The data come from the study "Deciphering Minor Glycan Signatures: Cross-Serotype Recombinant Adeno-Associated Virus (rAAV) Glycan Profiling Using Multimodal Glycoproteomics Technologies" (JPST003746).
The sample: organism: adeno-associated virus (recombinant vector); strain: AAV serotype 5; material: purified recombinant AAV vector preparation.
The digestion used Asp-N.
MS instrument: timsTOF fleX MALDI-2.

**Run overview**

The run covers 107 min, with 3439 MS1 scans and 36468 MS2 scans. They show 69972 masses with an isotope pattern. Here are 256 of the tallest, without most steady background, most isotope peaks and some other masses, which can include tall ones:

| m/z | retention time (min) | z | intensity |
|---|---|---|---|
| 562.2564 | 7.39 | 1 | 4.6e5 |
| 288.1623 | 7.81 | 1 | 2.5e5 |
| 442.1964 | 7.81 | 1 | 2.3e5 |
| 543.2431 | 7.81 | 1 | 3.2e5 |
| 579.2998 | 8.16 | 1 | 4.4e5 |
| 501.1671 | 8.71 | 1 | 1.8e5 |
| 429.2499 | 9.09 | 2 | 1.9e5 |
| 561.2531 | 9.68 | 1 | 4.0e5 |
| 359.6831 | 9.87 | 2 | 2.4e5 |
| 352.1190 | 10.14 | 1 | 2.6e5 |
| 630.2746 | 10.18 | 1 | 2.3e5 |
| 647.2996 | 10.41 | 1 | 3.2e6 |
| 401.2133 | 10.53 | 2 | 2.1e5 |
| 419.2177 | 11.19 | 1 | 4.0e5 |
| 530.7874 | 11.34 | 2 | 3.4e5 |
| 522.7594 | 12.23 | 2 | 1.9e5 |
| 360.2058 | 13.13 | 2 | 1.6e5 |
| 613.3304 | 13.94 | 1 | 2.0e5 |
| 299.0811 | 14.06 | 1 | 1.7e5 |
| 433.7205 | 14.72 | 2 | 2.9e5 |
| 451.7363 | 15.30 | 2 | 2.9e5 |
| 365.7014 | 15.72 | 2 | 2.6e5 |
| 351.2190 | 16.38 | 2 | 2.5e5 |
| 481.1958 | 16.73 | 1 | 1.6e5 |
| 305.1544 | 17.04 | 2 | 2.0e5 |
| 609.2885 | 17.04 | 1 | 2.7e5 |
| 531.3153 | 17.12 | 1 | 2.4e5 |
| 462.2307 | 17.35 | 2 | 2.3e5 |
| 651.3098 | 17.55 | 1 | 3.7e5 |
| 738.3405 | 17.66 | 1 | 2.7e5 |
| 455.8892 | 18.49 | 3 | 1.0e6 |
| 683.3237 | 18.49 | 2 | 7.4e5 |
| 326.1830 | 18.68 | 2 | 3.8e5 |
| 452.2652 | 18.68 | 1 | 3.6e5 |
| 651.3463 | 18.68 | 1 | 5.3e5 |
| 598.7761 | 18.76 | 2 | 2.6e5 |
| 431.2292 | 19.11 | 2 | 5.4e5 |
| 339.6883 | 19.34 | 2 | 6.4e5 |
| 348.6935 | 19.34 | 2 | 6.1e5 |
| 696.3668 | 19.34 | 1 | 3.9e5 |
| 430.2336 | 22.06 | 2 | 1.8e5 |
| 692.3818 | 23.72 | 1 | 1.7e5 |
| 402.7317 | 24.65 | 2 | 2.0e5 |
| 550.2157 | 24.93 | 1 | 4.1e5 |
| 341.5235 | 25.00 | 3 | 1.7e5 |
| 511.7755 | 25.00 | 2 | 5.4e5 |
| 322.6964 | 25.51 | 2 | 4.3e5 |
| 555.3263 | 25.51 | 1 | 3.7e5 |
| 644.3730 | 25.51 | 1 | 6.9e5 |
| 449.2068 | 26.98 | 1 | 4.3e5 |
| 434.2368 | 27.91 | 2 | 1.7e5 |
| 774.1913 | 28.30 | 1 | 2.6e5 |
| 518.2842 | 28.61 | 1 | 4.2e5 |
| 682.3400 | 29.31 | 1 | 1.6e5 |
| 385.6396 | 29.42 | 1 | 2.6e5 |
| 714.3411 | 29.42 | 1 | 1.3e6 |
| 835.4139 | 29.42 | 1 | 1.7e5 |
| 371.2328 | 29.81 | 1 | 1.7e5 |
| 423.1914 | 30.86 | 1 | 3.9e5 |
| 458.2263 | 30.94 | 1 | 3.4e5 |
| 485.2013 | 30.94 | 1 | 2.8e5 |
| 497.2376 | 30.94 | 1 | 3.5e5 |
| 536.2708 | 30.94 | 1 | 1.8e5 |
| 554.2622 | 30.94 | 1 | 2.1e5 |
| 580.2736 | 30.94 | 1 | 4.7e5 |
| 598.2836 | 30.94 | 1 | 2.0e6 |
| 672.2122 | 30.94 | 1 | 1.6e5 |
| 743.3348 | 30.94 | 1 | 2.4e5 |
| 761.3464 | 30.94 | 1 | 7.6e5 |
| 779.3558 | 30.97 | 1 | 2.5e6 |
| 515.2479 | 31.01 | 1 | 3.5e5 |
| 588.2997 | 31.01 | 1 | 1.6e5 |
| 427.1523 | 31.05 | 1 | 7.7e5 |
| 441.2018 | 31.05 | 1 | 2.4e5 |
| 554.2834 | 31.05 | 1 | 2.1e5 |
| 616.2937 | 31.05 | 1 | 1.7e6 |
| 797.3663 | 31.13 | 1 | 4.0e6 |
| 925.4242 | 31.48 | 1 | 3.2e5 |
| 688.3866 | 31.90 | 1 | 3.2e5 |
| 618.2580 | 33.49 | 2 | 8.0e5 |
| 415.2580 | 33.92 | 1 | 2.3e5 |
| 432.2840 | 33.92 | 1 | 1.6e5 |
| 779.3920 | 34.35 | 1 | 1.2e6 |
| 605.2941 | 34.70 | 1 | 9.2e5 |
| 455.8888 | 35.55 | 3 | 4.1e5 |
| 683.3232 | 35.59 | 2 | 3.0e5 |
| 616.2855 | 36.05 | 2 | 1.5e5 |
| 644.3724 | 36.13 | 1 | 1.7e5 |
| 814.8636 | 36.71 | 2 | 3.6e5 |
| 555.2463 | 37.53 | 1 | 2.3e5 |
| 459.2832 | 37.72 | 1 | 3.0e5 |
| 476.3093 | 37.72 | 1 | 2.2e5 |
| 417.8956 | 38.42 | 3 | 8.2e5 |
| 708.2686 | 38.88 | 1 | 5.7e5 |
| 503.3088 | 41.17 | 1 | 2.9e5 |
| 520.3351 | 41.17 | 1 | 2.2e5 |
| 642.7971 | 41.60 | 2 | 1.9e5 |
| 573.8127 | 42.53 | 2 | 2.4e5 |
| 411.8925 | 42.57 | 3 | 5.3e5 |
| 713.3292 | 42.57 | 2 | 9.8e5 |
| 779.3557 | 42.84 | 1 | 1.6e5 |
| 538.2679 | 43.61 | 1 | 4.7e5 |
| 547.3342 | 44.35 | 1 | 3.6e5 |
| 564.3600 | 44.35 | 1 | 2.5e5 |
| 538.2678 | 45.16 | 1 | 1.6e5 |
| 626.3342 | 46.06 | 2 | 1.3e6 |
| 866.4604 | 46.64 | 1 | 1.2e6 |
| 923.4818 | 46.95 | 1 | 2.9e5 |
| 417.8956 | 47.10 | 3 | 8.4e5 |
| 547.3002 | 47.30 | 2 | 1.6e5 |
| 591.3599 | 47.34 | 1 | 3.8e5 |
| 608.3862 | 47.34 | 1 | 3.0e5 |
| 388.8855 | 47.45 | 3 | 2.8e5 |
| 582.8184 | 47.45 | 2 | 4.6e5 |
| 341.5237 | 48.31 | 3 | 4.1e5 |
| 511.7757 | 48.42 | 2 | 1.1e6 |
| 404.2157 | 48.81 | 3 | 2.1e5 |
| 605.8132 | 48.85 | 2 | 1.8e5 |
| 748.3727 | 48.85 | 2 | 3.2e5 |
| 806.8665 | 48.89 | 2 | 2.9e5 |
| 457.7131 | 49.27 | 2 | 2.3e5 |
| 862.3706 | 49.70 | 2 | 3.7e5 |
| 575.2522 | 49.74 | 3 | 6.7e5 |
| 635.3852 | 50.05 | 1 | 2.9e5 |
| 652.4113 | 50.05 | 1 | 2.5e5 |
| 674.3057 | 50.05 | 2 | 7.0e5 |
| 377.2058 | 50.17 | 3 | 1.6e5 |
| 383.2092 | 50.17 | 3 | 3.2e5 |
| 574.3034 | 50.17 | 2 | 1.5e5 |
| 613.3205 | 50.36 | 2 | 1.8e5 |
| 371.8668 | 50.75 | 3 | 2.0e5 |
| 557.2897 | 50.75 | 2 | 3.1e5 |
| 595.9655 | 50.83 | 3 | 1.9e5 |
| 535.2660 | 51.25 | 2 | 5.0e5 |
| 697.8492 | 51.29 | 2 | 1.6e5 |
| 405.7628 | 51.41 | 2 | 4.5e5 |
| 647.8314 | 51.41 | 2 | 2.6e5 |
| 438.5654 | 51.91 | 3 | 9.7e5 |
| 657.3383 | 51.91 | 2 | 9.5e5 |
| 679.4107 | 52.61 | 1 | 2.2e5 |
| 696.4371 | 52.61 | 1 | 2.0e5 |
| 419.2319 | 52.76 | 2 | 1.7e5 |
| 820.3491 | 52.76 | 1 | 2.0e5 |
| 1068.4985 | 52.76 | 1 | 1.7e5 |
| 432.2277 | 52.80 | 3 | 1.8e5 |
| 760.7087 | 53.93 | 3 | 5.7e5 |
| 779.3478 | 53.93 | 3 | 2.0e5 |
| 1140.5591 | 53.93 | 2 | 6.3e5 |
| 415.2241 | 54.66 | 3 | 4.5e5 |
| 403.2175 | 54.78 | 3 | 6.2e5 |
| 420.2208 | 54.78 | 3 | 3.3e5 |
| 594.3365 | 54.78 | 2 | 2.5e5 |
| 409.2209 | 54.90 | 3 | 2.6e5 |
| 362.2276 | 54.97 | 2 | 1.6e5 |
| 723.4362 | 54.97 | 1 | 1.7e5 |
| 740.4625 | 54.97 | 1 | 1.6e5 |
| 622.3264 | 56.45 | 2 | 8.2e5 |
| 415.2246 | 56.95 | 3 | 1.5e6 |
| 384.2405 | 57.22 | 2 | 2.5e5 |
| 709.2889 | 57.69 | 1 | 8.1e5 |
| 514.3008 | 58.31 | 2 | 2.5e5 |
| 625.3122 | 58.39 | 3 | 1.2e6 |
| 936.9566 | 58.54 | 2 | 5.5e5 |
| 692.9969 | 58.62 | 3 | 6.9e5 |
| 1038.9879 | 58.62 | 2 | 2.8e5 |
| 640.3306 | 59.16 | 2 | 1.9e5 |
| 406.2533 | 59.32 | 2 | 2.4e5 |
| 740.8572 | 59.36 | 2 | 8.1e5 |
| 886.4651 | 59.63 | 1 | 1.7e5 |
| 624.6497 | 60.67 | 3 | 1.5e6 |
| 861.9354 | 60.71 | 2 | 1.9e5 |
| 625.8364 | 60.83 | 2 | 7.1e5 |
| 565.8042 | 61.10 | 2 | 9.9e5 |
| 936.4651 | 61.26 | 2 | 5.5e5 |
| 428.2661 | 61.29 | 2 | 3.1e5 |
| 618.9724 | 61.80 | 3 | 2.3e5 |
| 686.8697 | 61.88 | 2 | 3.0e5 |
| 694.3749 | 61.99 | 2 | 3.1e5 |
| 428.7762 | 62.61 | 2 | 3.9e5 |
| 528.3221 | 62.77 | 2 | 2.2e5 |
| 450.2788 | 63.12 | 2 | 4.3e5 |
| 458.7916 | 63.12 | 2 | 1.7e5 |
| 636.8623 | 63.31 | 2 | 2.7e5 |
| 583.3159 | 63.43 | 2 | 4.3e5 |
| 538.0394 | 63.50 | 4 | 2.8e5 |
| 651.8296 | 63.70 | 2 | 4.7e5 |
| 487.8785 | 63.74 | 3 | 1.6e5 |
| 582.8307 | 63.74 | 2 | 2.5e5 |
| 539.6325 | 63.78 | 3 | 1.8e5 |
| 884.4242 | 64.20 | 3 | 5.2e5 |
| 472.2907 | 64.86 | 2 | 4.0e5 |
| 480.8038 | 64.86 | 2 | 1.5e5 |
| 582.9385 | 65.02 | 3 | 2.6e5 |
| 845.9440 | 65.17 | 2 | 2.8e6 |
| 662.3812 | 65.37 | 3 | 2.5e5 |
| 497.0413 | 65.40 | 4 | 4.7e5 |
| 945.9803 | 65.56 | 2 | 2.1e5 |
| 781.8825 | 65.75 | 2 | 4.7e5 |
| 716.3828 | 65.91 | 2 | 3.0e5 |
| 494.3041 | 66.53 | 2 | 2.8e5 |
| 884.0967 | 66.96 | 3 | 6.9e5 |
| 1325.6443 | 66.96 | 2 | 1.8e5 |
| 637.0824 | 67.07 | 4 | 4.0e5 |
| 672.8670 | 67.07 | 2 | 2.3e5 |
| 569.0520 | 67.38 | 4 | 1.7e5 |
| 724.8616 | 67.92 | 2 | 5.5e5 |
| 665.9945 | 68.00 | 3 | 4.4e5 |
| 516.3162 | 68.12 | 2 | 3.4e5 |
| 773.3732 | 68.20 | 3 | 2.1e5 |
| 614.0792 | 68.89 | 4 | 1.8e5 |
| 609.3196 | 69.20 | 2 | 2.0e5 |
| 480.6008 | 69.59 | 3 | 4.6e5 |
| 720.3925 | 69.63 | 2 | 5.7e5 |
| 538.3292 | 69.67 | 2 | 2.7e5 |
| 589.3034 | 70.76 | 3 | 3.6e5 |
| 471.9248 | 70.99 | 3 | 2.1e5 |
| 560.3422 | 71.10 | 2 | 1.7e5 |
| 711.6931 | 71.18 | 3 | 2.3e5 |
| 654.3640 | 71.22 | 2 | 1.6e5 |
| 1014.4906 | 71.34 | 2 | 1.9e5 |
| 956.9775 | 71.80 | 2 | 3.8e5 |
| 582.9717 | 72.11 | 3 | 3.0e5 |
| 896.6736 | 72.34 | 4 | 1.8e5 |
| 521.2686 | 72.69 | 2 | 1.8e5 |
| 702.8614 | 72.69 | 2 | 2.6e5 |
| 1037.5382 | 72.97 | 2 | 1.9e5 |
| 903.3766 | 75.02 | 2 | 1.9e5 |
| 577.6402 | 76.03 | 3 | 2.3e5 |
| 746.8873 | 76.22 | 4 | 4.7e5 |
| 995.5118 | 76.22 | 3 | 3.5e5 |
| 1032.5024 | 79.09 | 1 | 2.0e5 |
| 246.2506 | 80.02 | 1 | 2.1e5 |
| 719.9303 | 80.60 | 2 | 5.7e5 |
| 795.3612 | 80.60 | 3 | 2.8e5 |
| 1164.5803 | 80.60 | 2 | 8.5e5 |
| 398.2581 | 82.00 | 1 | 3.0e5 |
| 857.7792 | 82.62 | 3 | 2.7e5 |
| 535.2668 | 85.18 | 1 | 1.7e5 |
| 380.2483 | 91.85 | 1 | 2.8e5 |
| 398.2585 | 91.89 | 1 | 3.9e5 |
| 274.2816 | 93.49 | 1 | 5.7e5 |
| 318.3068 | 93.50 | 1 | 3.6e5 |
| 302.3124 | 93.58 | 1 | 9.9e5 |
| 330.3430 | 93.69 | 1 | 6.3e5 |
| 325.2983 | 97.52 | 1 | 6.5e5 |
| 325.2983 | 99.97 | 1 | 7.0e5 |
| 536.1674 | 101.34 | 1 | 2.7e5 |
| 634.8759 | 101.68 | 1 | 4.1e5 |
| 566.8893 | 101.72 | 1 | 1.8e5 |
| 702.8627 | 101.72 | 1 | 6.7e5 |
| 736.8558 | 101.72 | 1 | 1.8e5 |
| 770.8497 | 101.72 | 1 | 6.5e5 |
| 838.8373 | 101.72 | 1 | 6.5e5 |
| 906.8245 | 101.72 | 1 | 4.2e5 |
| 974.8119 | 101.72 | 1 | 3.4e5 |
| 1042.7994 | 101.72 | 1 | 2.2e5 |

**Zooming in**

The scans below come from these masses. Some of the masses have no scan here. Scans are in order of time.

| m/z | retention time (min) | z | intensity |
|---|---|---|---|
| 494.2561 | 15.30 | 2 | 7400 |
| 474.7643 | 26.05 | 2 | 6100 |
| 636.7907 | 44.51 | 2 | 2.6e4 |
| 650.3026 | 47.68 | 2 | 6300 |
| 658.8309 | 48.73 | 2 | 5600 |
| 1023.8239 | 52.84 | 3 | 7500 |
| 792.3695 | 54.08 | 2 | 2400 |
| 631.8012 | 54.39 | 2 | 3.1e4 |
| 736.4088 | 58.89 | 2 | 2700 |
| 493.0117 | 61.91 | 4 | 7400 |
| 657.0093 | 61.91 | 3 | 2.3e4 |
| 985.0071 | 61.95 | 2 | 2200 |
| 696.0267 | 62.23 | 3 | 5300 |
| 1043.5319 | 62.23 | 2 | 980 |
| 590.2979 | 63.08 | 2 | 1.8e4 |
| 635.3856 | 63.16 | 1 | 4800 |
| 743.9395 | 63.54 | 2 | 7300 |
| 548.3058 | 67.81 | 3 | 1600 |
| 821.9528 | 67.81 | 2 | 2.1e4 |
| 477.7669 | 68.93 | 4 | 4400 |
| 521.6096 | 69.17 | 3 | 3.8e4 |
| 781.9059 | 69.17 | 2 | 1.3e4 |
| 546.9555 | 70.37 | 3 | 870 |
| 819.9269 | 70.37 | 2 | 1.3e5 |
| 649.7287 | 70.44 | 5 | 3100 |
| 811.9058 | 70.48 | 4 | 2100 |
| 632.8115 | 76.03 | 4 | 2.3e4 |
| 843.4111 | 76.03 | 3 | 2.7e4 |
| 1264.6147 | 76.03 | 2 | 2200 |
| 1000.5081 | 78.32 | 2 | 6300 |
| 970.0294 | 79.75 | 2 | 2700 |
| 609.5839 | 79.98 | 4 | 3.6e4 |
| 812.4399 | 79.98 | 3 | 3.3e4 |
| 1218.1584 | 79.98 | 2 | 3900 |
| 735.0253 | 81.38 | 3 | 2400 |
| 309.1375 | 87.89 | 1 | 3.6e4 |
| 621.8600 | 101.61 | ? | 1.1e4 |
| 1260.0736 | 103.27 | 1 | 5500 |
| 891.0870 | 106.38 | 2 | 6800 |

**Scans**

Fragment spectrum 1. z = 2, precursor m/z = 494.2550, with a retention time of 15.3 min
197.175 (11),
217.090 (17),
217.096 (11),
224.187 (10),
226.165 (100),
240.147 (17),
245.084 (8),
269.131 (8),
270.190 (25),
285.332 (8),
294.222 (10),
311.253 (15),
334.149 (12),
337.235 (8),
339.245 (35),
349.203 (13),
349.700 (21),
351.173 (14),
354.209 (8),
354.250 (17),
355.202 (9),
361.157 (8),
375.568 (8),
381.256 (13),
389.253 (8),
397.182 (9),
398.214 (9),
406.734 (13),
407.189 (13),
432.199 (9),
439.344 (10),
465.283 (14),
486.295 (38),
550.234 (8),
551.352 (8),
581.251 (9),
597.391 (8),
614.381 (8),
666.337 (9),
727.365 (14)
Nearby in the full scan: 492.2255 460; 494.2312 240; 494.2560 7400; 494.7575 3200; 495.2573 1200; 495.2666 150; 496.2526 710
Likeliest peptide: DEEKPKIE - 0.90
Peaks accounted for:
ion	m/z
y(4)	486.295
b(5)-H2O	581.251
y(5)	614.381
b(6)	727.365

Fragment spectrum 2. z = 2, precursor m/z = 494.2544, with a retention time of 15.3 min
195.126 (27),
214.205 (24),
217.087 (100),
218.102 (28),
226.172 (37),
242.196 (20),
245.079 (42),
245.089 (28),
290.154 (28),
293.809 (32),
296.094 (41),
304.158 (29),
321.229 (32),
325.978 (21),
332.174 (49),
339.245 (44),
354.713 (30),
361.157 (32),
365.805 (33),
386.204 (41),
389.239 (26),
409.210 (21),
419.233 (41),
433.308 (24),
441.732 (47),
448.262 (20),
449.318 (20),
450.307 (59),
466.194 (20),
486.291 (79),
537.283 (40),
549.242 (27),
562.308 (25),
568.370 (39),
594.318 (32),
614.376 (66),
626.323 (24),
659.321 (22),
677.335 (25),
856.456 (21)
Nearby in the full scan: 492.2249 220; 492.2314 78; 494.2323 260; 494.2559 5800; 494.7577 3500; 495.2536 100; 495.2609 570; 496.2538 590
Likeliest peptide: DEEKPKIE - 0.95
Peaks accounted for:
ion	m/z
b(2)	245.079
y(3)	389.239
y(4)	486.291
y(5)	614.376

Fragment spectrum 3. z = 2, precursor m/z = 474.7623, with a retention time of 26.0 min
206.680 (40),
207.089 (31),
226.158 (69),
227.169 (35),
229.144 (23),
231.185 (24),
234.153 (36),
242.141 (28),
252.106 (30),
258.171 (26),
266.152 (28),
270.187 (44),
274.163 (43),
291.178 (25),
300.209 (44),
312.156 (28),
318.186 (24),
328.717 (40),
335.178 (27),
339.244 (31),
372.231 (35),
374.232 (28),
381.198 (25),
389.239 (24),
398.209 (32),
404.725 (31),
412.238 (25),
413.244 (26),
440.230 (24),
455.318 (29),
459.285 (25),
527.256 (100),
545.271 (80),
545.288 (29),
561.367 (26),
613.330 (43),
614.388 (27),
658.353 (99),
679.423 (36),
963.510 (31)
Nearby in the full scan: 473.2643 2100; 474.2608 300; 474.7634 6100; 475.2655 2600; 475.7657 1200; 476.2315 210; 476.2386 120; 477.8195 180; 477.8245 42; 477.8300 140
Likeliest peptide: DGPKFLKSG - 0.98
Peaks accounted for:
ion	m/z
b(4)	398.209
b(5)-H2O	527.256
b(5)	545.271
b(6)	658.353
y(6)	679.423

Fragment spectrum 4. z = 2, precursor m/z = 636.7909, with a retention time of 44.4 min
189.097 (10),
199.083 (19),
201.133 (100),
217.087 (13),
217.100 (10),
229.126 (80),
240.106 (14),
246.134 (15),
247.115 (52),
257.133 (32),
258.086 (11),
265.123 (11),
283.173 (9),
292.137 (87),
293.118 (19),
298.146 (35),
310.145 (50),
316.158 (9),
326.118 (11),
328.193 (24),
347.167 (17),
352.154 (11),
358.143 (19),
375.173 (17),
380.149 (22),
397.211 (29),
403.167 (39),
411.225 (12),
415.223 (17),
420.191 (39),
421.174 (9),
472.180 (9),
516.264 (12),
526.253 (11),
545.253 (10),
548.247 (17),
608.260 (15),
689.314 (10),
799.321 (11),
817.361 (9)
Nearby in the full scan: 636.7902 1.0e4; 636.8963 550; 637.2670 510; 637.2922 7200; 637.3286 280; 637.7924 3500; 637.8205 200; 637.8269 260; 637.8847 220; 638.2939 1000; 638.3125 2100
Likeliest peptide: DLVSEYQQYQ - 0.90
Peaks accounted for:
ion	m/z
y(2)-NH3	293.118
y(2)	310.145
b(3)	328.193
b(4)-H2O	397.211
b(4)	415.223
y(3)-H2O	420.191
y(3)-NH3	421.174
b(5)-H2O	526.253
y(4)-H2O	548.247
b(6)-H2O	689.314
b(7)-H2O	817.361

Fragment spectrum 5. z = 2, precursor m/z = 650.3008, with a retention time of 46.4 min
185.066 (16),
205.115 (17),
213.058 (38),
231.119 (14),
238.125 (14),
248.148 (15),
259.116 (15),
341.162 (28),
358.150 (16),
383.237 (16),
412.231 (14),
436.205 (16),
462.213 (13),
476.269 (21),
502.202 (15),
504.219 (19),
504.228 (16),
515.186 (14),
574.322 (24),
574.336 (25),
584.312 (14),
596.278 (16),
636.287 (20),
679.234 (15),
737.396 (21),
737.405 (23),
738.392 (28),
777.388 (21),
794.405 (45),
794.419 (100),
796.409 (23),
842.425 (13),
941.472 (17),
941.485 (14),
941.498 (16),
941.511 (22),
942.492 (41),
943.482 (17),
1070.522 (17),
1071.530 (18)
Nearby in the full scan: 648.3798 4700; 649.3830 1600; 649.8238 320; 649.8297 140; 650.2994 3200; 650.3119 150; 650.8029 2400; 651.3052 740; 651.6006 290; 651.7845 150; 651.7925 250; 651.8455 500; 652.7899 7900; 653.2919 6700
Likeliest peptide: DNEFGYSNRVV - 0.99
Peaks accounted for:
ion	m/z
y(5)	574.336
y(6)	737.396
y(7)-NH3	777.388
y(7)	794.419
y(8)	941.485
y(9)	1070.522
y(9) iso1	1071.530

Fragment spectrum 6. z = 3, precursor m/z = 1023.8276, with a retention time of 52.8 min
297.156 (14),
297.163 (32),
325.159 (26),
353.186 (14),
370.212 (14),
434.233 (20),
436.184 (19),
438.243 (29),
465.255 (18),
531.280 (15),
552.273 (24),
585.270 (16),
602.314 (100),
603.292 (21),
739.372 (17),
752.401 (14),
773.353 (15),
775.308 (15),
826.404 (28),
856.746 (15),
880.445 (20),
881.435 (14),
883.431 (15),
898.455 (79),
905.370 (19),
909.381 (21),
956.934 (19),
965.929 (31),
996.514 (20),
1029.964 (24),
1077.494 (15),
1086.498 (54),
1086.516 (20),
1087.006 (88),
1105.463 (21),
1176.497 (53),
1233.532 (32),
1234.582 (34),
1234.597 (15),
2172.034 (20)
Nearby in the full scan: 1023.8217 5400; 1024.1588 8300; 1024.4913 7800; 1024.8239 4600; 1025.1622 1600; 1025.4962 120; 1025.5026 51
Likeliest peptide: DSKPSTSSDAEAGPSGSQQLQIPAQPASSLGA - 0.90
Peaks accounted for:
ion	m/z
internal PAQ	297.156
internal PAQPAS	552.273
y(7)	602.314
y(10)-H2O	880.445
y(10)-NH3	881.435
y(10)	898.455
b(9)	905.370
b(19)^2	909.381
b(20)-H2O^2	956.934
b(20)^2	965.929
b(21)^2	1029.964
b(22)-H2O^2	1077.494
b(22)^2	1086.498
b(22)^2 iso1	1087.006
b(11)	1105.463
b(12)	1176.497
b(13)	1233.532
b(25)^2	1234.582
b(22)	2172.034

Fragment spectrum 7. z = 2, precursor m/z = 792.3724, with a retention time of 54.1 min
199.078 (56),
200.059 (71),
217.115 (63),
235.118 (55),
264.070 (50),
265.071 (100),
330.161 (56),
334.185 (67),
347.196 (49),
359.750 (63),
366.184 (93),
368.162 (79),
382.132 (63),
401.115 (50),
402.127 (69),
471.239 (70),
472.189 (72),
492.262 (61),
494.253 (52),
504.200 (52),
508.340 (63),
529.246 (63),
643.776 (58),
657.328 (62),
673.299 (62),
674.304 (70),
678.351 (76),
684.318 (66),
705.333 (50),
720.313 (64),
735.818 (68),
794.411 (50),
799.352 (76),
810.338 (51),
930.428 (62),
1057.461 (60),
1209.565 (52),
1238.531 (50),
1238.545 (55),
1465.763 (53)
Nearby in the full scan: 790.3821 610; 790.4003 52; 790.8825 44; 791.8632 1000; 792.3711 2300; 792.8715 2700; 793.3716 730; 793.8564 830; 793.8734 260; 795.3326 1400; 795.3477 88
Likeliest peptide: DIHYGSGSLSGYLSQ - 0.90
Peaks accounted for:
ion	m/z
y(3)	347.196
b(3)	366.184
b(4)	529.246
b(6)	673.299
b(8)-H2O	799.352

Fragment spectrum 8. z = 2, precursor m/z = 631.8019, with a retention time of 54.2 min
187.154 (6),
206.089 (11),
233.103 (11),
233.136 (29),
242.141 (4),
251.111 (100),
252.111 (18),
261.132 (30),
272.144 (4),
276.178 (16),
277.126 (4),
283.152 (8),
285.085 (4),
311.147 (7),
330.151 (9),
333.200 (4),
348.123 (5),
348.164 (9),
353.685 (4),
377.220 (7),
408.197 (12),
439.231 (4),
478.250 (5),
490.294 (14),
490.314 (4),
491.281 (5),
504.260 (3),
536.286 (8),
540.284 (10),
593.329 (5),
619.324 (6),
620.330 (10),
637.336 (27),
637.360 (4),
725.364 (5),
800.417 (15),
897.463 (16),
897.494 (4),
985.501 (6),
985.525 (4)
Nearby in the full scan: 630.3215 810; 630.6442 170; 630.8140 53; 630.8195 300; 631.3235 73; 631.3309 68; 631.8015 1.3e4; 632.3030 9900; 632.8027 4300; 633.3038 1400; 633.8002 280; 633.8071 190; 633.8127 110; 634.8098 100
Likeliest peptide: DYSPYFKTIE - 0.90
Peaks accounted for:
ion	m/z
b(3)-H2O	348.123
y(4)	490.294
y(5)-NH3	620.330
y(5)	637.360
y(6)	800.417
y(7)	897.463

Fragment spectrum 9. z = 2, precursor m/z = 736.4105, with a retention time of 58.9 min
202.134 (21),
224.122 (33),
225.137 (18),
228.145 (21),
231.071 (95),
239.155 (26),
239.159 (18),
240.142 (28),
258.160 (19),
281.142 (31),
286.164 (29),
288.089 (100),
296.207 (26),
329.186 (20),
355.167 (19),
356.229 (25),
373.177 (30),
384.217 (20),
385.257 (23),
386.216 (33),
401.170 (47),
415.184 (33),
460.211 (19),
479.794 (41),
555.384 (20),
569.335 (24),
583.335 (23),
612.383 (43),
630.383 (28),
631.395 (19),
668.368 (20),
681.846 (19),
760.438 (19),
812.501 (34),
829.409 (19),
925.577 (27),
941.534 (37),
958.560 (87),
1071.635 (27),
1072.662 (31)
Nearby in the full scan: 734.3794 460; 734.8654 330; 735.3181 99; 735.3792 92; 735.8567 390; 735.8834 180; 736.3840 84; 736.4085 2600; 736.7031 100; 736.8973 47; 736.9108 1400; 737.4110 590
Likeliest peptide: DDGLISLQVKQKGA - 0.60
Peaks accounted for:
ion	m/z
internal QVK	356.229
b(4)	401.170
y(9)^2	479.794
y(12)-H2O^2	612.383
y(6)	630.383
y(9)-NH3	941.534
y(9)	958.560
y(10)	1071.635

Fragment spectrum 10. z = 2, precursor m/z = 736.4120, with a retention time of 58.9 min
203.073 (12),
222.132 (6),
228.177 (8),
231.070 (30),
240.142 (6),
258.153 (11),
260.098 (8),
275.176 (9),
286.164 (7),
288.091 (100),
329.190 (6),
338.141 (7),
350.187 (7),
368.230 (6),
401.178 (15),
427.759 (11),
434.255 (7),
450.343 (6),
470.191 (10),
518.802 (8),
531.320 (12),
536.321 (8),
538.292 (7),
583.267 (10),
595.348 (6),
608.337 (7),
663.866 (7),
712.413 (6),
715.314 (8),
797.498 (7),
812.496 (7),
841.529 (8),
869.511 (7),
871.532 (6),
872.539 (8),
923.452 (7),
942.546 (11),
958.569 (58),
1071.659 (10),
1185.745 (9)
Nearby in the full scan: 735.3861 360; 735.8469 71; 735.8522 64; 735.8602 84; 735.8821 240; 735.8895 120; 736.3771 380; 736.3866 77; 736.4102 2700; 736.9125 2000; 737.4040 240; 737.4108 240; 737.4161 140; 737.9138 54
Likeliest peptide: DDGLISLQVKQKGA - 0.90
Peaks accounted for:
ion	m/z
y(3)	275.176
y(8)-NH3^2	427.759
y(5)	531.320
y(10)^2	536.321
b(6)-H2O	583.267
y(8)	871.532
y(9)	958.569
y(10)	1071.659

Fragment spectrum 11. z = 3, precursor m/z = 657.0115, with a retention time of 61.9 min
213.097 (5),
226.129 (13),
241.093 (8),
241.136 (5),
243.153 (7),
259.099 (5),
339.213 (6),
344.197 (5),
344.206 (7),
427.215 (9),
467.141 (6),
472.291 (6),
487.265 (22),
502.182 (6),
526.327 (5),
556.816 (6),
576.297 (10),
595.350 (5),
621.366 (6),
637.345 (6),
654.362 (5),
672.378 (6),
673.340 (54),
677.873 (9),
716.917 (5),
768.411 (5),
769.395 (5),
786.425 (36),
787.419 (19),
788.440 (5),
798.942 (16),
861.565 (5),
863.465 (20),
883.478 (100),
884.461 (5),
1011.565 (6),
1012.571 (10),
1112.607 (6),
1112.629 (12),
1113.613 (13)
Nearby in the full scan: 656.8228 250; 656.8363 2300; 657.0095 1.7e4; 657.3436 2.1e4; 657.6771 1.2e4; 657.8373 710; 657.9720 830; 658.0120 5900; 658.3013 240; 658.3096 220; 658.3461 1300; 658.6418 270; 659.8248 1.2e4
Likeliest peptide: DQEELNKTKPIWTRNP - 0.99
Peaks accounted for:
ion	m/z
y(4)	487.265
b(4)	502.182
y(9)^2	556.816
y(5)	673.340
y(11)^2	677.873
y(6)-H2O	768.411
y(6)-NH3	769.395
y(6)	786.425
y(13)^2	798.942
y(14)^2	863.465
y(7)	883.478
y(8)	1011.565
y(9)	1112.629

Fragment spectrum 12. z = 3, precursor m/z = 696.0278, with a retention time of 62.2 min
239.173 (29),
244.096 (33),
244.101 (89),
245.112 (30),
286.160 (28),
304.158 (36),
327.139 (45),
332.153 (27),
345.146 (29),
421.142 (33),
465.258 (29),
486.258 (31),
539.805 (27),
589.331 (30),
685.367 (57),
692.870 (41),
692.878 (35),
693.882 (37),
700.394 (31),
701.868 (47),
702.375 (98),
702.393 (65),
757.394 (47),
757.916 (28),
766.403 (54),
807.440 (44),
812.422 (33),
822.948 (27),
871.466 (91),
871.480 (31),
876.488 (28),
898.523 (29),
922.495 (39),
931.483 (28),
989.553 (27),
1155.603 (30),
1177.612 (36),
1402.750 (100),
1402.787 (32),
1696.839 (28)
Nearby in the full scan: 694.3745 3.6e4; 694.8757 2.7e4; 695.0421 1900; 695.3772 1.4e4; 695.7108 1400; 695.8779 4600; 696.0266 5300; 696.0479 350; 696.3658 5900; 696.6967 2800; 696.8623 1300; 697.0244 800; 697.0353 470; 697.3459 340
Likeliest peptide: DQTPIEPQTSIERLTETK - 0.90
Peaks accounted for:
ion	m/z
b(2)	244.096
b(3)	345.146
y(10)^2	589.331
y(12)-H2O^2	692.878
y(12)^2	701.868
y(13)-H2O^2	757.394
y(13)^2	766.403
y(14)^2	822.948
y(15)^2	871.466
y(7)	876.488
y(8)	989.553
y(12)	1402.750

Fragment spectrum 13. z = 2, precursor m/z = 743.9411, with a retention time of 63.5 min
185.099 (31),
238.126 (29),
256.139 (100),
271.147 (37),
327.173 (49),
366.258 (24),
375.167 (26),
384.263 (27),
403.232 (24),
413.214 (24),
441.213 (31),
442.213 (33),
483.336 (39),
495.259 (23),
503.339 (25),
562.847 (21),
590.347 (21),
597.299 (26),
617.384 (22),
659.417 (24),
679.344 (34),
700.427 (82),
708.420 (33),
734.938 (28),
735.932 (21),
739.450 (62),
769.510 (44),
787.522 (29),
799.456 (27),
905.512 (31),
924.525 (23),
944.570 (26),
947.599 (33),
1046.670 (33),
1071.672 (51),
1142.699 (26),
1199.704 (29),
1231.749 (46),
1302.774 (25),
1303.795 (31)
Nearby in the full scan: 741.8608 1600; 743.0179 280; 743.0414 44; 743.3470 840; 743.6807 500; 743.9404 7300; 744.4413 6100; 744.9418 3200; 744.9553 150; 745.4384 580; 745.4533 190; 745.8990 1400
Likeliest peptide: SPAANVGVKVFKKAA - 0.90
Peaks accounted for:
ion	m/z
internal VGVK	384.263
a(5)	413.214
b(5)	441.213
b(7)	597.299
b(8)-NH3	679.344
y(14)^2	700.427
p-H2O^2	734.938
b(10)-H2O	905.512
y(9)	947.599
y(10)	1046.670
y(12)	1231.749
y(13)	1302.774

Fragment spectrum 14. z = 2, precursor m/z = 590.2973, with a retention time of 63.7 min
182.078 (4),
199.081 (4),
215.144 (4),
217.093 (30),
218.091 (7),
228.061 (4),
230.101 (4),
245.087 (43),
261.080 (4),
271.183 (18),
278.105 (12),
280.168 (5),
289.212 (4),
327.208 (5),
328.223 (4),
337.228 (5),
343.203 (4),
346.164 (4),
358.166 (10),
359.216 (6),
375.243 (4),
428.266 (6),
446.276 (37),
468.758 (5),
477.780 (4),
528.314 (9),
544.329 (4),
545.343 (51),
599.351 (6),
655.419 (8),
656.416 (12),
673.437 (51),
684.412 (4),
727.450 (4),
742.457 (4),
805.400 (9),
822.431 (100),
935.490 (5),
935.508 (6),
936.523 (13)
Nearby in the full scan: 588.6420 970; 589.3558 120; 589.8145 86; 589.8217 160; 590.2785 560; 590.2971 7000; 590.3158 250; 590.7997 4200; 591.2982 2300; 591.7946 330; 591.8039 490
Likeliest peptide: DELC[+45.9877]KVASLR - 0.90
Peaks accounted for:
ion	m/z
b(3)	358.166
y(4)-H2O	428.266
y(4)	446.276
y(5)-NH3	528.314
y(5)	545.343
y(6)-H2O	655.419
y(6)-NH3	656.416
y(6)	673.437
y(7)-NH3	805.400
y(7)	822.431
y(8)	935.508

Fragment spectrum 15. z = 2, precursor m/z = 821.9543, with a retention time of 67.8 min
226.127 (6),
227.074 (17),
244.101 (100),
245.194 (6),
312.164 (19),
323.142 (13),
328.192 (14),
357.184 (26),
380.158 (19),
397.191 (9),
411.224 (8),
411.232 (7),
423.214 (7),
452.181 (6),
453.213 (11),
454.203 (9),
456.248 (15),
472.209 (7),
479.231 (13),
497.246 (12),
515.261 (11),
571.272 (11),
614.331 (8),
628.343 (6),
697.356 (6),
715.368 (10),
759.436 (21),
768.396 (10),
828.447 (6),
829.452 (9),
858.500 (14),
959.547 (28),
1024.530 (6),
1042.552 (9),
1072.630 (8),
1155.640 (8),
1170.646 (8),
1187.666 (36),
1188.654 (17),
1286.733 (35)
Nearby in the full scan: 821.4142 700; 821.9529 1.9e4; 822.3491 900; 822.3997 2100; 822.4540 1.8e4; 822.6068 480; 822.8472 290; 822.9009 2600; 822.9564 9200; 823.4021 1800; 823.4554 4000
Likeliest peptide: DQIVDLTVGNNKTLL - 0.90
Peaks accounted for:
ion	m/z
b(4)	456.248
b(5)	571.272
y(7)	759.436
y(8)	858.500
y(9)	959.547
y(10)	1072.630
y(11)-NH3	1170.646
y(11)	1187.666
y(12)	1286.733

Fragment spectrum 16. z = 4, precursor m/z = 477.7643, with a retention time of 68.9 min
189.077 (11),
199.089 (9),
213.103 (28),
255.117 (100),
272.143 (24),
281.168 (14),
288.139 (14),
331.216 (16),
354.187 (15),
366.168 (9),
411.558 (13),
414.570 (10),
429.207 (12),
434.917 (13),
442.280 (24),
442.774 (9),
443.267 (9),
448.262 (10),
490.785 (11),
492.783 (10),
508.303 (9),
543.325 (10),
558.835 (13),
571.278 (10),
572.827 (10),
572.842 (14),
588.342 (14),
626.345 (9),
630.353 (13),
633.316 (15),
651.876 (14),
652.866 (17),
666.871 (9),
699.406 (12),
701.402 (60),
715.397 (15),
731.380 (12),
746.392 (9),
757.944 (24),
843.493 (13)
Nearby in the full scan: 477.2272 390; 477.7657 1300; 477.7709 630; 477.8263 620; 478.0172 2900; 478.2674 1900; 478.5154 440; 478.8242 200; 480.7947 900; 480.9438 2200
Likeliest peptide: DRVVTKSTRTWVLPSY - 0.80
Peaks accounted for:
ion	m/z
y(3)	366.168
b(10)^2	572.827
b(6)	699.406
b(12)^2	715.397
y(6)-H2O	746.392

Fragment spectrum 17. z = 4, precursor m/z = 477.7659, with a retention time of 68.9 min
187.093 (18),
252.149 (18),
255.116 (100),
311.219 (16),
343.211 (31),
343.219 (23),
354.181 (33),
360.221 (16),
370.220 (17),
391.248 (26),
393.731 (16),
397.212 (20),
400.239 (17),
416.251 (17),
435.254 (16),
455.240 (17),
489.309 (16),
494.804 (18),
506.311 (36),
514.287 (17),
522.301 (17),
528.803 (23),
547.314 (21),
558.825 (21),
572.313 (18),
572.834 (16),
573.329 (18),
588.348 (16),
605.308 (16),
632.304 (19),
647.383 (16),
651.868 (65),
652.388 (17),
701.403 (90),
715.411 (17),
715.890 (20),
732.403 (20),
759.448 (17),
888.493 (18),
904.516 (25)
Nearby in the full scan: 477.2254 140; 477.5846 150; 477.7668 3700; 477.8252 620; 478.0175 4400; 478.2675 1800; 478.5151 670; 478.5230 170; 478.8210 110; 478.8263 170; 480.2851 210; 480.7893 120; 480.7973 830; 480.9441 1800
Likeliest peptide: DRVVTKSTRTWVLPSY - 0.35
Peaks accounted for:
ion	m/z
a(3)	343.211
b(3)-NH3	354.181
b(7)^2	393.731
internal VTKS	416.251
b(8)-H2O^2	435.254
b(9)^2	522.301
b(14)^3	547.314
b(10)^2	572.834
y(10)^2	605.308
b(12)^2	715.411
y(15)-NH3^2	888.493

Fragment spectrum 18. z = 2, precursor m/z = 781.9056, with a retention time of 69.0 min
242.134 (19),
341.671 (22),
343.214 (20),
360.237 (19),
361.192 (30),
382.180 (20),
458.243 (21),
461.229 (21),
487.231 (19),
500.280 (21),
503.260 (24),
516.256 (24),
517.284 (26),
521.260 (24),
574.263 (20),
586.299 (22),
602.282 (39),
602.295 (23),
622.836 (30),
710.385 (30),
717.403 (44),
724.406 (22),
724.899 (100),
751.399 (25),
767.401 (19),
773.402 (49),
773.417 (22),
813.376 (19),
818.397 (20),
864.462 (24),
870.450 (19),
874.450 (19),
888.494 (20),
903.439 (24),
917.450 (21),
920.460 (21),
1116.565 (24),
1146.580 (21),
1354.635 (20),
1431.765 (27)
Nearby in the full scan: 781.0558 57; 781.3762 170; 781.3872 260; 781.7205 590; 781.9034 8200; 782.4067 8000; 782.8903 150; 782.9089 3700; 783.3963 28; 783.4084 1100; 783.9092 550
Likeliest peptide: DSVRSGPFGQLFRP - 0.50 / DSVRSGPFGQIFRP - 0.50
The I/L forms fit the peaks equally well.
Peaks accounted for under the best match:
ion	m/z
b(7)-NH3^2	341.671
internal SVR	343.214
b(4)	458.243
b(10)^2	516.256
b(6)	602.295
y(11)-NH3^2	622.836
y(6)	717.403
y(13)^2	724.406
p-NH3^2	773.402
y(7)	864.462
b(9)	903.439

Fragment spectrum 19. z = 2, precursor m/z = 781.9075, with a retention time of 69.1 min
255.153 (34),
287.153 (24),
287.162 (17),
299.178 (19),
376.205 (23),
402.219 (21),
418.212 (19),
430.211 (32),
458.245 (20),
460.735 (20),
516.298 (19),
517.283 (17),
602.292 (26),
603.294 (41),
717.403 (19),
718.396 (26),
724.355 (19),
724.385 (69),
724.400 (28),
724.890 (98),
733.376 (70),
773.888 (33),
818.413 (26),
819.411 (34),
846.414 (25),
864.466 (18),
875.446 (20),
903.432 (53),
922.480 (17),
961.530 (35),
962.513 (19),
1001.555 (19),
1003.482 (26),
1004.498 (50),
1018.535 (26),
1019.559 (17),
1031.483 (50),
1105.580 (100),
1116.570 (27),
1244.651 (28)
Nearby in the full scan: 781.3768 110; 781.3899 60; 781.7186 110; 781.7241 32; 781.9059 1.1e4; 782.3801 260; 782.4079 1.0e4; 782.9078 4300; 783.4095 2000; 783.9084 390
Likeliest peptide: DSVRSGPFGQLFRP - 0.50 / DSVRSGPFGQIFRP - 0.50
The I/L forms fit the peaks equally well.
Peaks accounted for under the best match:
ion	m/z
y(3)-NH3	402.219
internal PFGQ	430.211
b(6)	602.292
y(6)	717.403
b(13)^2	724.385
y(13)^2	724.400
b(13)^2 iso1	724.890
a(8)	818.413
b(8)	846.414
y(7)	864.466
b(9)	903.432
y(8)	961.530
y(9)	1018.535
b(10)	1031.483
y(10)	1105.580
y(11)-NH3	1244.651

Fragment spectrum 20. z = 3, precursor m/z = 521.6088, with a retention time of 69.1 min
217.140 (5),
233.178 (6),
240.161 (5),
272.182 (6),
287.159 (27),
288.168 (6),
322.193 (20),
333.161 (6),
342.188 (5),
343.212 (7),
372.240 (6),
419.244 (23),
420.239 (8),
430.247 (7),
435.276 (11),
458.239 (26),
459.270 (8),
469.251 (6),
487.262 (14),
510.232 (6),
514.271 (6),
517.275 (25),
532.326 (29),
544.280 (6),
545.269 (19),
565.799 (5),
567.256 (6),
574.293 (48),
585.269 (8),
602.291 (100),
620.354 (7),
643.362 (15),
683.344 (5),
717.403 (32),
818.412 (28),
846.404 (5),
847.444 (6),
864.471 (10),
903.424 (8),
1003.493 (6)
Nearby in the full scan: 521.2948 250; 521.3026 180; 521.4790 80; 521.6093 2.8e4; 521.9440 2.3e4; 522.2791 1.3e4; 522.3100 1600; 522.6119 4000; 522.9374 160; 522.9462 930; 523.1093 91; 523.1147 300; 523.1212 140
Likeliest peptide: DSVRSGPFGQLFRP - 0.50 / DSVRSGPFGQIFRP - 0.50
The I/L forms fit the peaks equally well.
Peaks accounted for under the best match:
ion	m/z
internal SVR	343.212
y(3)	419.244
b(4)	458.239
a(5)	517.275
y(4)	532.326
y(10)-H2O^2	544.280
b(5)	545.269
a(6)	574.293
b(6)-NH3	585.269
b(6)	602.291
y(5)-NH3	643.362
y(6)	717.403
a(8)	818.412
b(8)	846.404
y(7)-NH3	847.444
y(7)	864.471
b(9)	903.424

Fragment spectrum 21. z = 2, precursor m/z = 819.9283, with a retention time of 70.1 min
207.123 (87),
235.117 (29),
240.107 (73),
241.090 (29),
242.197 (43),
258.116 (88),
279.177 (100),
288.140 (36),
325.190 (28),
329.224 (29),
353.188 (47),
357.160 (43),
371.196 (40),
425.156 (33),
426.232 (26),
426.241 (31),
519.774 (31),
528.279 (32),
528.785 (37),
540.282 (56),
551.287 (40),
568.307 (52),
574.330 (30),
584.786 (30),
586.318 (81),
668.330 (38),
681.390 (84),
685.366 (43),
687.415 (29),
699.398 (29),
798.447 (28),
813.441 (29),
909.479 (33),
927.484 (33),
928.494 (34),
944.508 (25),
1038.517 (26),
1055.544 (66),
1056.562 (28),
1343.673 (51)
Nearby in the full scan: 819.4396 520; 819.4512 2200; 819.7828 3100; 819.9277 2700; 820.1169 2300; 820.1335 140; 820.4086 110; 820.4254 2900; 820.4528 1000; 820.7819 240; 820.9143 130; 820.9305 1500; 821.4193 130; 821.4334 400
Likeliest peptide: EQIKSLNNQFASFI - 0.90
Peaks accounted for:
ion	m/z
b(3)	371.196
b(9)^2	528.279
b(9)^2 iso1	528.785
b(5)-H2O	568.307
b(5)	586.318
b(6)-H2O	681.390
b(6)	699.398
b(7)	813.441
b(8)-H2O	909.479
b(8)	927.484
b(8) iso1	928.494
b(9)-NH3	1038.517
b(9)	1055.544
b(12)-NH3	1343.673

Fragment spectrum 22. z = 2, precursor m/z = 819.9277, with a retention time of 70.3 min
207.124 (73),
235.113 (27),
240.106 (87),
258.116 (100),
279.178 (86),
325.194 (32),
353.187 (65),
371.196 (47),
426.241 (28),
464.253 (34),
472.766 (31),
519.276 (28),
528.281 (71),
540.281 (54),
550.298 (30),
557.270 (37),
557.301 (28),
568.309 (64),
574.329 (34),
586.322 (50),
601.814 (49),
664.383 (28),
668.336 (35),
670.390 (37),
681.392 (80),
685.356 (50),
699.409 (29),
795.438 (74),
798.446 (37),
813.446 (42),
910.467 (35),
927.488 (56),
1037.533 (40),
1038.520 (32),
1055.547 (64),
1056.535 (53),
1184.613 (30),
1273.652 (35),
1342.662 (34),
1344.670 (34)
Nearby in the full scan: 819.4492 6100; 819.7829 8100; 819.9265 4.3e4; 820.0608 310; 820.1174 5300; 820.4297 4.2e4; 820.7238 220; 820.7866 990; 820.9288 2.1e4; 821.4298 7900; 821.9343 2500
Same precursor as scan 21 and at about the same time. The peaks in common include scan 21's b(3), b(5), b(6), b(7), b(8), b(9) and b(9)^2.
Likeliest peptide: EQIKSLNNQFASFI - 0.99
Peaks accounted for:
ion	m/z
b(3)-H2O	353.187
b(3)	371.196
b(8)^2	464.253
b(9)-H2O^2	519.276
b(9)^2	528.281
b(5)-H2O	568.309
b(5)	586.322
b(10)^2	601.814
b(6)-H2O	681.392
b(6)	699.409
b(7)-H2O	795.438
b(7)	813.446
b(8)-NH3	910.467
b(8)	927.488
b(9)-H2O	1037.533
b(9)-NH3	1038.520
b(9)	1055.547
b(10)-H2O	1184.613
b(11)	1273.652
b(12)-H2O	1342.662

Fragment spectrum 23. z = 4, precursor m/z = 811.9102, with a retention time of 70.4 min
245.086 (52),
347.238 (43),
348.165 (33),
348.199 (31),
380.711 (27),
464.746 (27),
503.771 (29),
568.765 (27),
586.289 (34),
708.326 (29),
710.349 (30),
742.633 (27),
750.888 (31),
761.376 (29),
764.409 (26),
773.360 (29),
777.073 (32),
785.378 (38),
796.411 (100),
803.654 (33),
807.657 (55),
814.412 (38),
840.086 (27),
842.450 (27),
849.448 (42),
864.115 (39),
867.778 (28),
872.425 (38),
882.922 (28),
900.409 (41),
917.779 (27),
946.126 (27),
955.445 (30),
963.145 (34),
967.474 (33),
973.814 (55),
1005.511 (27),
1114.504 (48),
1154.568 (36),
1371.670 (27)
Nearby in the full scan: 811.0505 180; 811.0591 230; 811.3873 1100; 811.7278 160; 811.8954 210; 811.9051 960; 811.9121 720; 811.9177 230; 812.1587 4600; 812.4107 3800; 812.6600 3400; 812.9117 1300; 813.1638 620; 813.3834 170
Likeliest peptide: DEINKRTNAENEFVTIKKDVDGAYM[+15.9949]TKV - 0.90
Peaks accounted for:
ion	m/z
b(10)^2	586.289
y(6)-H2O	710.349
y(26)^4	750.888
y(7)	785.378
p-NH3^4	807.657
y(15)^2	842.450
b(15)-H2O^2	872.425
y(8)	900.409
b(24)^3	917.779
y(25)^3	963.145
y(10)	1114.504

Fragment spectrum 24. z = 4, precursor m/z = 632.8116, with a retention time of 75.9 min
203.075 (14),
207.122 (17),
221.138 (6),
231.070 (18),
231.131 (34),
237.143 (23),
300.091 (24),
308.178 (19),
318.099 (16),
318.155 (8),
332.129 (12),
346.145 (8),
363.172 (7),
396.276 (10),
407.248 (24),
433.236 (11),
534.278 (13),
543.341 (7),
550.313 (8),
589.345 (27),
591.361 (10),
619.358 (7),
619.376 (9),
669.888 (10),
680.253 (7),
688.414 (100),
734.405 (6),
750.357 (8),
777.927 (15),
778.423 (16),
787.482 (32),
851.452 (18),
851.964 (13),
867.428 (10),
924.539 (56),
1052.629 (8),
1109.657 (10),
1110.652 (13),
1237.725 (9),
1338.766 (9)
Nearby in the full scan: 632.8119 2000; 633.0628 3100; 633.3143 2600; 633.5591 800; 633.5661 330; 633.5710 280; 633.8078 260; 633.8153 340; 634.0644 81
Likeliest peptide: DDSFNTFFSETGAGKHVPRAVFV - 0.99
Peaks accounted for:
ion	m/z
b(3)	318.099
y(5)	591.361
y(12)^2	619.358
y(13)^2	669.888
b(6)	680.253
y(6)	688.414
y(14)^2	734.405
y(15)^2	777.927
y(15)^2 iso1	778.423
y(7)	787.482
y(16)^2	851.452
y(8)	924.539
y(9)	1052.629
y(10)	1109.657
y(10) iso1	1110.652
y(12)	1237.725
y(13)	1338.766

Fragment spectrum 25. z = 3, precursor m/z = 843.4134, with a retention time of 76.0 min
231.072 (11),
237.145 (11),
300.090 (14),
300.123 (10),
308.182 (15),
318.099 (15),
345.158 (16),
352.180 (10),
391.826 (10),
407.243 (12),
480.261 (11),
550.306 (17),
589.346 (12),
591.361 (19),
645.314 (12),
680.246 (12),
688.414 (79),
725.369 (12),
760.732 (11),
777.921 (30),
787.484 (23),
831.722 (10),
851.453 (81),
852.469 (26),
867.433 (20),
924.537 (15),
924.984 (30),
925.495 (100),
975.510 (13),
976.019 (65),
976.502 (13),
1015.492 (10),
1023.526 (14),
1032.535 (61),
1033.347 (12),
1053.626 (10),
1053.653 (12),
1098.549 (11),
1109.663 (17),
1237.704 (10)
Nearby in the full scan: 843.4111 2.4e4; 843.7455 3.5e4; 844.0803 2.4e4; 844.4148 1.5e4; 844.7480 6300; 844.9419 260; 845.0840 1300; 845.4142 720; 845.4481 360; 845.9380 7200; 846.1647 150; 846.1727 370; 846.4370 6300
Same neutral mass as scan 24, in a different charge state and at about the same time. Recurring here: scan 24's y(5), y(6), y(7), y(8), y(10), y(12), y(15)^2 and y(16)^2.
Likeliest peptide: DDSFNTFFSETGAGKHVPRAVFV - 0.99
Peaks accounted for:
ion	m/z
b(3)	318.099
y(5)	591.361
b(6)	680.246
y(6)	688.414
y(15)^2	777.921
y(7)	787.484
y(16)^2	851.453
y(8)	924.537
y(17)^2	924.984
y(18)^2	975.510
y(19)-H2O^2	1023.526
y(19)^2	1032.535
y(10)	1109.663
y(12)	1237.704

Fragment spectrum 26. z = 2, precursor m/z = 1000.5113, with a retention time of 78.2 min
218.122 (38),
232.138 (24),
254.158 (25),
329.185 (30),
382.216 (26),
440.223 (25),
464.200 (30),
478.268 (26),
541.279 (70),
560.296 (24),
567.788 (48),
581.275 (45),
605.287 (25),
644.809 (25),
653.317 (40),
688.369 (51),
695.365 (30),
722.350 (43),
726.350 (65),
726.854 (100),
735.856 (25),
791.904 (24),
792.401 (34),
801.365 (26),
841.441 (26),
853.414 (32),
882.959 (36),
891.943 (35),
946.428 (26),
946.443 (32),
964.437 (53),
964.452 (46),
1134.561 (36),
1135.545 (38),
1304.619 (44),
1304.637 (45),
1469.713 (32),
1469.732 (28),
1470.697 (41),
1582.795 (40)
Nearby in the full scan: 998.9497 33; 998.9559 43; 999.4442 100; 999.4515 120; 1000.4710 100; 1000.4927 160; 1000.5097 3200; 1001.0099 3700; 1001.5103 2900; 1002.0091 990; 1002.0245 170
Likeliest peptide: ITGTWYNQLGSTFIVTAGA - 0.90
Peaks accounted for:
ion	m/z
internal VTAG	329.185
b(5)-H2O	541.279
b(6)	722.350
b(8)-H2O	946.443
b(8)	964.452
b(10)	1134.561
b(12)-H2O	1304.619
b(13)	1469.713
b(14)	1582.795

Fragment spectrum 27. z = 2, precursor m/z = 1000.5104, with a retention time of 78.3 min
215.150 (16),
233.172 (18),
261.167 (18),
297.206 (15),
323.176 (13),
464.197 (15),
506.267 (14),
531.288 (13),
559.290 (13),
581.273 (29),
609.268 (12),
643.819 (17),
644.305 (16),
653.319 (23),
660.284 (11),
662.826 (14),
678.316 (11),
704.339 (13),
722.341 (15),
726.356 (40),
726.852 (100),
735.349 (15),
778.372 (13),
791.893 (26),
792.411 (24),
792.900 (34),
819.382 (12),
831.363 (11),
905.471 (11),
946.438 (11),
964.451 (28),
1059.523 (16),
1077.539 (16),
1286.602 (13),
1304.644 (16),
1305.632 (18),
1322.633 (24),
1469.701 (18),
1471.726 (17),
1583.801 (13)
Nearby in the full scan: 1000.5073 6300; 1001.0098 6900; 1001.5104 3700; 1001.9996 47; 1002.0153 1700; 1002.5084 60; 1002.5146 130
The same precursor as scan 26 and at about the same time. The peaks in common include that scan's b(6), b(8) and b(13).
Likeliest peptide: ITGTWYNQLGSTFIVTAGA - 0.90
Peaks accounted for:
ion	m/z
a(5)	531.288
b(5)	559.290
b(6)-H2O	704.339
b(6)	722.341
b(7)-NH3	819.382
y(10)-H2O	905.471
b(8)-H2O	946.438
b(8)	964.451
b(9)-H2O	1059.523
b(9)	1077.539
b(12)-H2O	1304.644
b(12)-NH3	1305.632
b(12)	1322.633
b(13)	1469.701

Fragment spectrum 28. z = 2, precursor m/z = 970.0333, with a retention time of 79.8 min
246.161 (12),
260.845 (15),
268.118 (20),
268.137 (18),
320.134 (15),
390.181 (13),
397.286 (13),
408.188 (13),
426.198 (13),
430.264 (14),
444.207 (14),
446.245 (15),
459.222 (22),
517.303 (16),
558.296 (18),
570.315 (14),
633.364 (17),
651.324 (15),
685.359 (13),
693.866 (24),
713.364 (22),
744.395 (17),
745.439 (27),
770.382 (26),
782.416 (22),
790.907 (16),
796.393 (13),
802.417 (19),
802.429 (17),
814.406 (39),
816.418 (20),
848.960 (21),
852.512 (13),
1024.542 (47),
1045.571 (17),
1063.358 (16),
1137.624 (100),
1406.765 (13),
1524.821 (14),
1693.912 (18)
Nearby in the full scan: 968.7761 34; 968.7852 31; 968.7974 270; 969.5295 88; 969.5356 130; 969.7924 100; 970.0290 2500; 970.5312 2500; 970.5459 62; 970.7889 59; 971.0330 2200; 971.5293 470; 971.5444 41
Likeliest peptide: DFITVHTPLLPSTTGLLN - 0.90
Peaks accounted for:
ion	m/z
internal PSTTG	444.207
b(4)-H2O	459.222
y(5)	517.303
b(5)-H2O	558.296
b(6)	713.364
b(15)^2	790.907
b(7)-H2O	796.393
y(8)	802.429
b(7)	814.406
b(9)	1024.542
b(10)	1137.624
b(16)	1693.912

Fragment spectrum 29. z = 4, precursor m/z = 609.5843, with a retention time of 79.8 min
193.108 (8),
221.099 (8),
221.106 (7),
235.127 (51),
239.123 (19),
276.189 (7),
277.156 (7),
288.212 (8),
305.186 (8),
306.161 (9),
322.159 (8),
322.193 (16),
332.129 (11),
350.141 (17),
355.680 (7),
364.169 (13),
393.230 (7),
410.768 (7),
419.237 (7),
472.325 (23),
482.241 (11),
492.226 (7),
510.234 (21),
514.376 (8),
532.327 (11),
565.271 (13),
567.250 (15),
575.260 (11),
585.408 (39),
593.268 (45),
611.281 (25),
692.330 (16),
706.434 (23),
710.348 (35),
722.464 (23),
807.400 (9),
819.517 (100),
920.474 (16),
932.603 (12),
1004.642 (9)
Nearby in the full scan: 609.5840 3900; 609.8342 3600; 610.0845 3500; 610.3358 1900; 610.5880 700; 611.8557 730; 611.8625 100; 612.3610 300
Likeliest peptide: DGVTHTVPIYEGYALPHAILRL - 0.90
Peaks accounted for:
ion	m/z
internal IY	277.156
b(7)^2	355.680
internal ALPH	419.237
b(5)-H2O	492.226
b(5)	510.234
y(4)	514.376
internal PHAIL	532.327
y(5)	585.408
b(6)-H2O	593.268
b(6)	611.281
b(7)-H2O	692.330
b(7)	710.348
y(6)	722.464
b(8)	807.400
y(7)	819.517
b(9)	920.474
y(8)	932.603

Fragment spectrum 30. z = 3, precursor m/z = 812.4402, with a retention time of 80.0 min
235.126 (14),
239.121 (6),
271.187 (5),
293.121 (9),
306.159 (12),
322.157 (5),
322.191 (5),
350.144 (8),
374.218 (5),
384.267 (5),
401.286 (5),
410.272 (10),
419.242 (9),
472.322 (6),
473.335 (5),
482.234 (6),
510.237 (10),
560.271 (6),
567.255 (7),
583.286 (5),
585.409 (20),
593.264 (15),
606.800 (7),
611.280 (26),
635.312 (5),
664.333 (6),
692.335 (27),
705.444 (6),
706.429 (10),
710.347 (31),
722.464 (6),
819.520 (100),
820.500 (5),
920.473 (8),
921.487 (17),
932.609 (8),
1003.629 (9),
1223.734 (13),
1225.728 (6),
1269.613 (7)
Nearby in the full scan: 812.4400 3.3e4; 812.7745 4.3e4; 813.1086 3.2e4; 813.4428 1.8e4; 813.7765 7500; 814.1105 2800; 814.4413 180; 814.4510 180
The same neutral mass as scan 29, at another charge and at about the same time. Recurring here: that scan's b(5), b(6), b(7), b(9), y(5), y(6), y(7) and y(8).
Likeliest peptide: DGVTHTVPIYEGYALPHAILRL - 0.99
Peaks accounted for:
ion	m/z
internal PHA	306.159
y(3)-NH3	384.267
y(3)	401.286
internal ALPH	419.242
a(5)	482.234
b(5)	510.237
internal PIYEG	560.271
a(6)	583.286
y(5)	585.409
b(6)-H2O	593.264
b(11)^2	606.800
b(6)	611.280
b(12)^2	635.312
b(7)-H2O	692.335
y(6)-NH3	705.444
b(7)	710.347
y(6)	722.464
y(7)	819.520
b(9)	920.473
y(8)	932.609
y(9)	1003.629
y(11)	1223.734
b(12)	1269.613

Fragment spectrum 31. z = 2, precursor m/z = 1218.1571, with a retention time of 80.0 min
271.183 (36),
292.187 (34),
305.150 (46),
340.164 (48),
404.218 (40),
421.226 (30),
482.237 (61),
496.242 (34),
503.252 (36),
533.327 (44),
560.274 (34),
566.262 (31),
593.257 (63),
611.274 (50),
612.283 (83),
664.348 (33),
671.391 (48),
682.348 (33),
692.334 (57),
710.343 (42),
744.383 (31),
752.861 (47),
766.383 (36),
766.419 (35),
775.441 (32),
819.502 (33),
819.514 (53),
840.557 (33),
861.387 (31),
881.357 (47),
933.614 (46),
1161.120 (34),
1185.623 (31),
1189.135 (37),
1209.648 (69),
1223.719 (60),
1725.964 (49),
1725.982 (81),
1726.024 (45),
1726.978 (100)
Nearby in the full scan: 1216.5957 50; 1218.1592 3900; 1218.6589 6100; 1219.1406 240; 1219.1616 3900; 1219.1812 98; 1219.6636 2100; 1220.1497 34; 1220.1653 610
Same neutral mass as scan 30, at another charge and at about the same time. Shared peaks include that scan's b(6), b(7), y(7) and y(11).
Likeliest peptide: DGVTHTVPIYEGYALPHAILRL - 0.60
Peaks accounted for:
ion	m/z
b(6)-H2O	593.257
b(6)	611.274
a(7)	682.348
b(7)-H2O	692.334
b(7)	710.343
y(7)	819.514
p-NH3^2	1209.648
y(11)	1223.719
y(15)	1725.964
y(15) iso1	1726.978

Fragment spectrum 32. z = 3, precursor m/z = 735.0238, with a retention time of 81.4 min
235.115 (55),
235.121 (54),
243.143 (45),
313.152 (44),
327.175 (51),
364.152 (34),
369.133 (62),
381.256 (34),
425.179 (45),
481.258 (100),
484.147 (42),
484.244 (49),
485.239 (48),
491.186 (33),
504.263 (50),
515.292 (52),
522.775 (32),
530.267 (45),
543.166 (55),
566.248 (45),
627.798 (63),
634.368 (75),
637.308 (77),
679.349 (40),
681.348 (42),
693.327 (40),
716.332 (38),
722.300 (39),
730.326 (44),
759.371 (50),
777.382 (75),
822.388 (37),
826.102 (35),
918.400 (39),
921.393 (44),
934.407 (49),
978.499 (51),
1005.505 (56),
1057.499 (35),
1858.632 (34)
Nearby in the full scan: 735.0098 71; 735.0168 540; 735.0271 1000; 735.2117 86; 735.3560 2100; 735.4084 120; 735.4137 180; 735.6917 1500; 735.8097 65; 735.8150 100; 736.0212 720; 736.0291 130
Likeliest peptide: unknown

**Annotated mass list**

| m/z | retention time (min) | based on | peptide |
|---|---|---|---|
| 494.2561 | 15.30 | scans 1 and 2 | DEEKPKIE |
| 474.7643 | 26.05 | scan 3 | DGPKFLKSG |
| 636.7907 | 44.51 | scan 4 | DLVSEYQQYQ |
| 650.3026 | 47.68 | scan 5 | DNEFGYSNRVV |
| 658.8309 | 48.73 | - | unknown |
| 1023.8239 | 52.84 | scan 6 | DSKPSTSSDAEAGPSGSQQLQIPAQPASSLGA |
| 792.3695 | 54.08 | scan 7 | DIHYGSGSLSGYLSQ |
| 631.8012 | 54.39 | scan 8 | DYSPYFKTIE |
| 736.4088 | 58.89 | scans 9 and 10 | DDGLISLQVKQKGA |
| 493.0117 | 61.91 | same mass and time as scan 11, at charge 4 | DQEELNKTKPIWTRNP |
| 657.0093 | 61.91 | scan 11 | DQEELNKTKPIWTRNP |
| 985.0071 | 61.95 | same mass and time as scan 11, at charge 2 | DQEELNKTKPIWTRNP |
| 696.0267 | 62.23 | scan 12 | DQTPIEPQTSIERLTETK |
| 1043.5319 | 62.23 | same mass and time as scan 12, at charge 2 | DQTPIEPQTSIERLTETK |
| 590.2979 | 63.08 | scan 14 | DELC[+45.9877]KVASLR |
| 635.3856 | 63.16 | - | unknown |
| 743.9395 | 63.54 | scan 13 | SPAANVGVKVFKKAA |
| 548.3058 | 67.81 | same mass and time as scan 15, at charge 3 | DQIVDLTVGNNKTLL |
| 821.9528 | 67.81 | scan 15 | DQIVDLTVGNNKTLL |
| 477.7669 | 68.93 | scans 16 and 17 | DRVVTKSTRTWVLPSY (uncertain) |
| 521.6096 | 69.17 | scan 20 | DSVRSGPFGQLFRP (I or L uncertain) |
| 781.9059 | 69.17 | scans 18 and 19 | DSVRSGPFGQLFRP (I or L uncertain) |
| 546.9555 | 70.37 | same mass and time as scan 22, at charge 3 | EQIKSLNNQFASFI |
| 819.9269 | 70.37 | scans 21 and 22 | EQIKSLNNQFASFI |
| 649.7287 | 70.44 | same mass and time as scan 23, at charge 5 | DEINKRTNAENEFVTIKKDVDGAYM[+15.9949]TKV |
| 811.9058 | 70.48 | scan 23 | DEINKRTNAENEFVTIKKDVDGAYM[+15.9949]TKV |
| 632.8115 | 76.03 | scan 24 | DDSFNTFFSETGAGKHVPRAVFV |
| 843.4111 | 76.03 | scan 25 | DDSFNTFFSETGAGKHVPRAVFV |
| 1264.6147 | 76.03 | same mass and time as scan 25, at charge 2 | DDSFNTFFSETGAGKHVPRAVFV |
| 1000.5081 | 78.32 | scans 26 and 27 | ITGTWYNQLGSTFIVTAGA |
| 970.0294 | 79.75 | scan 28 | DFITVHTPLLPSTTGLLN |
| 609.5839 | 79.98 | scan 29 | DGVTHTVPIYEGYALPHAILRL |
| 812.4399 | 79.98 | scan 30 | DGVTHTVPIYEGYALPHAILRL |
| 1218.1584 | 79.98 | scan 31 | DGVTHTVPIYEGYALPHAILRL (uncertain) |
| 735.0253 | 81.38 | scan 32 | unknown |
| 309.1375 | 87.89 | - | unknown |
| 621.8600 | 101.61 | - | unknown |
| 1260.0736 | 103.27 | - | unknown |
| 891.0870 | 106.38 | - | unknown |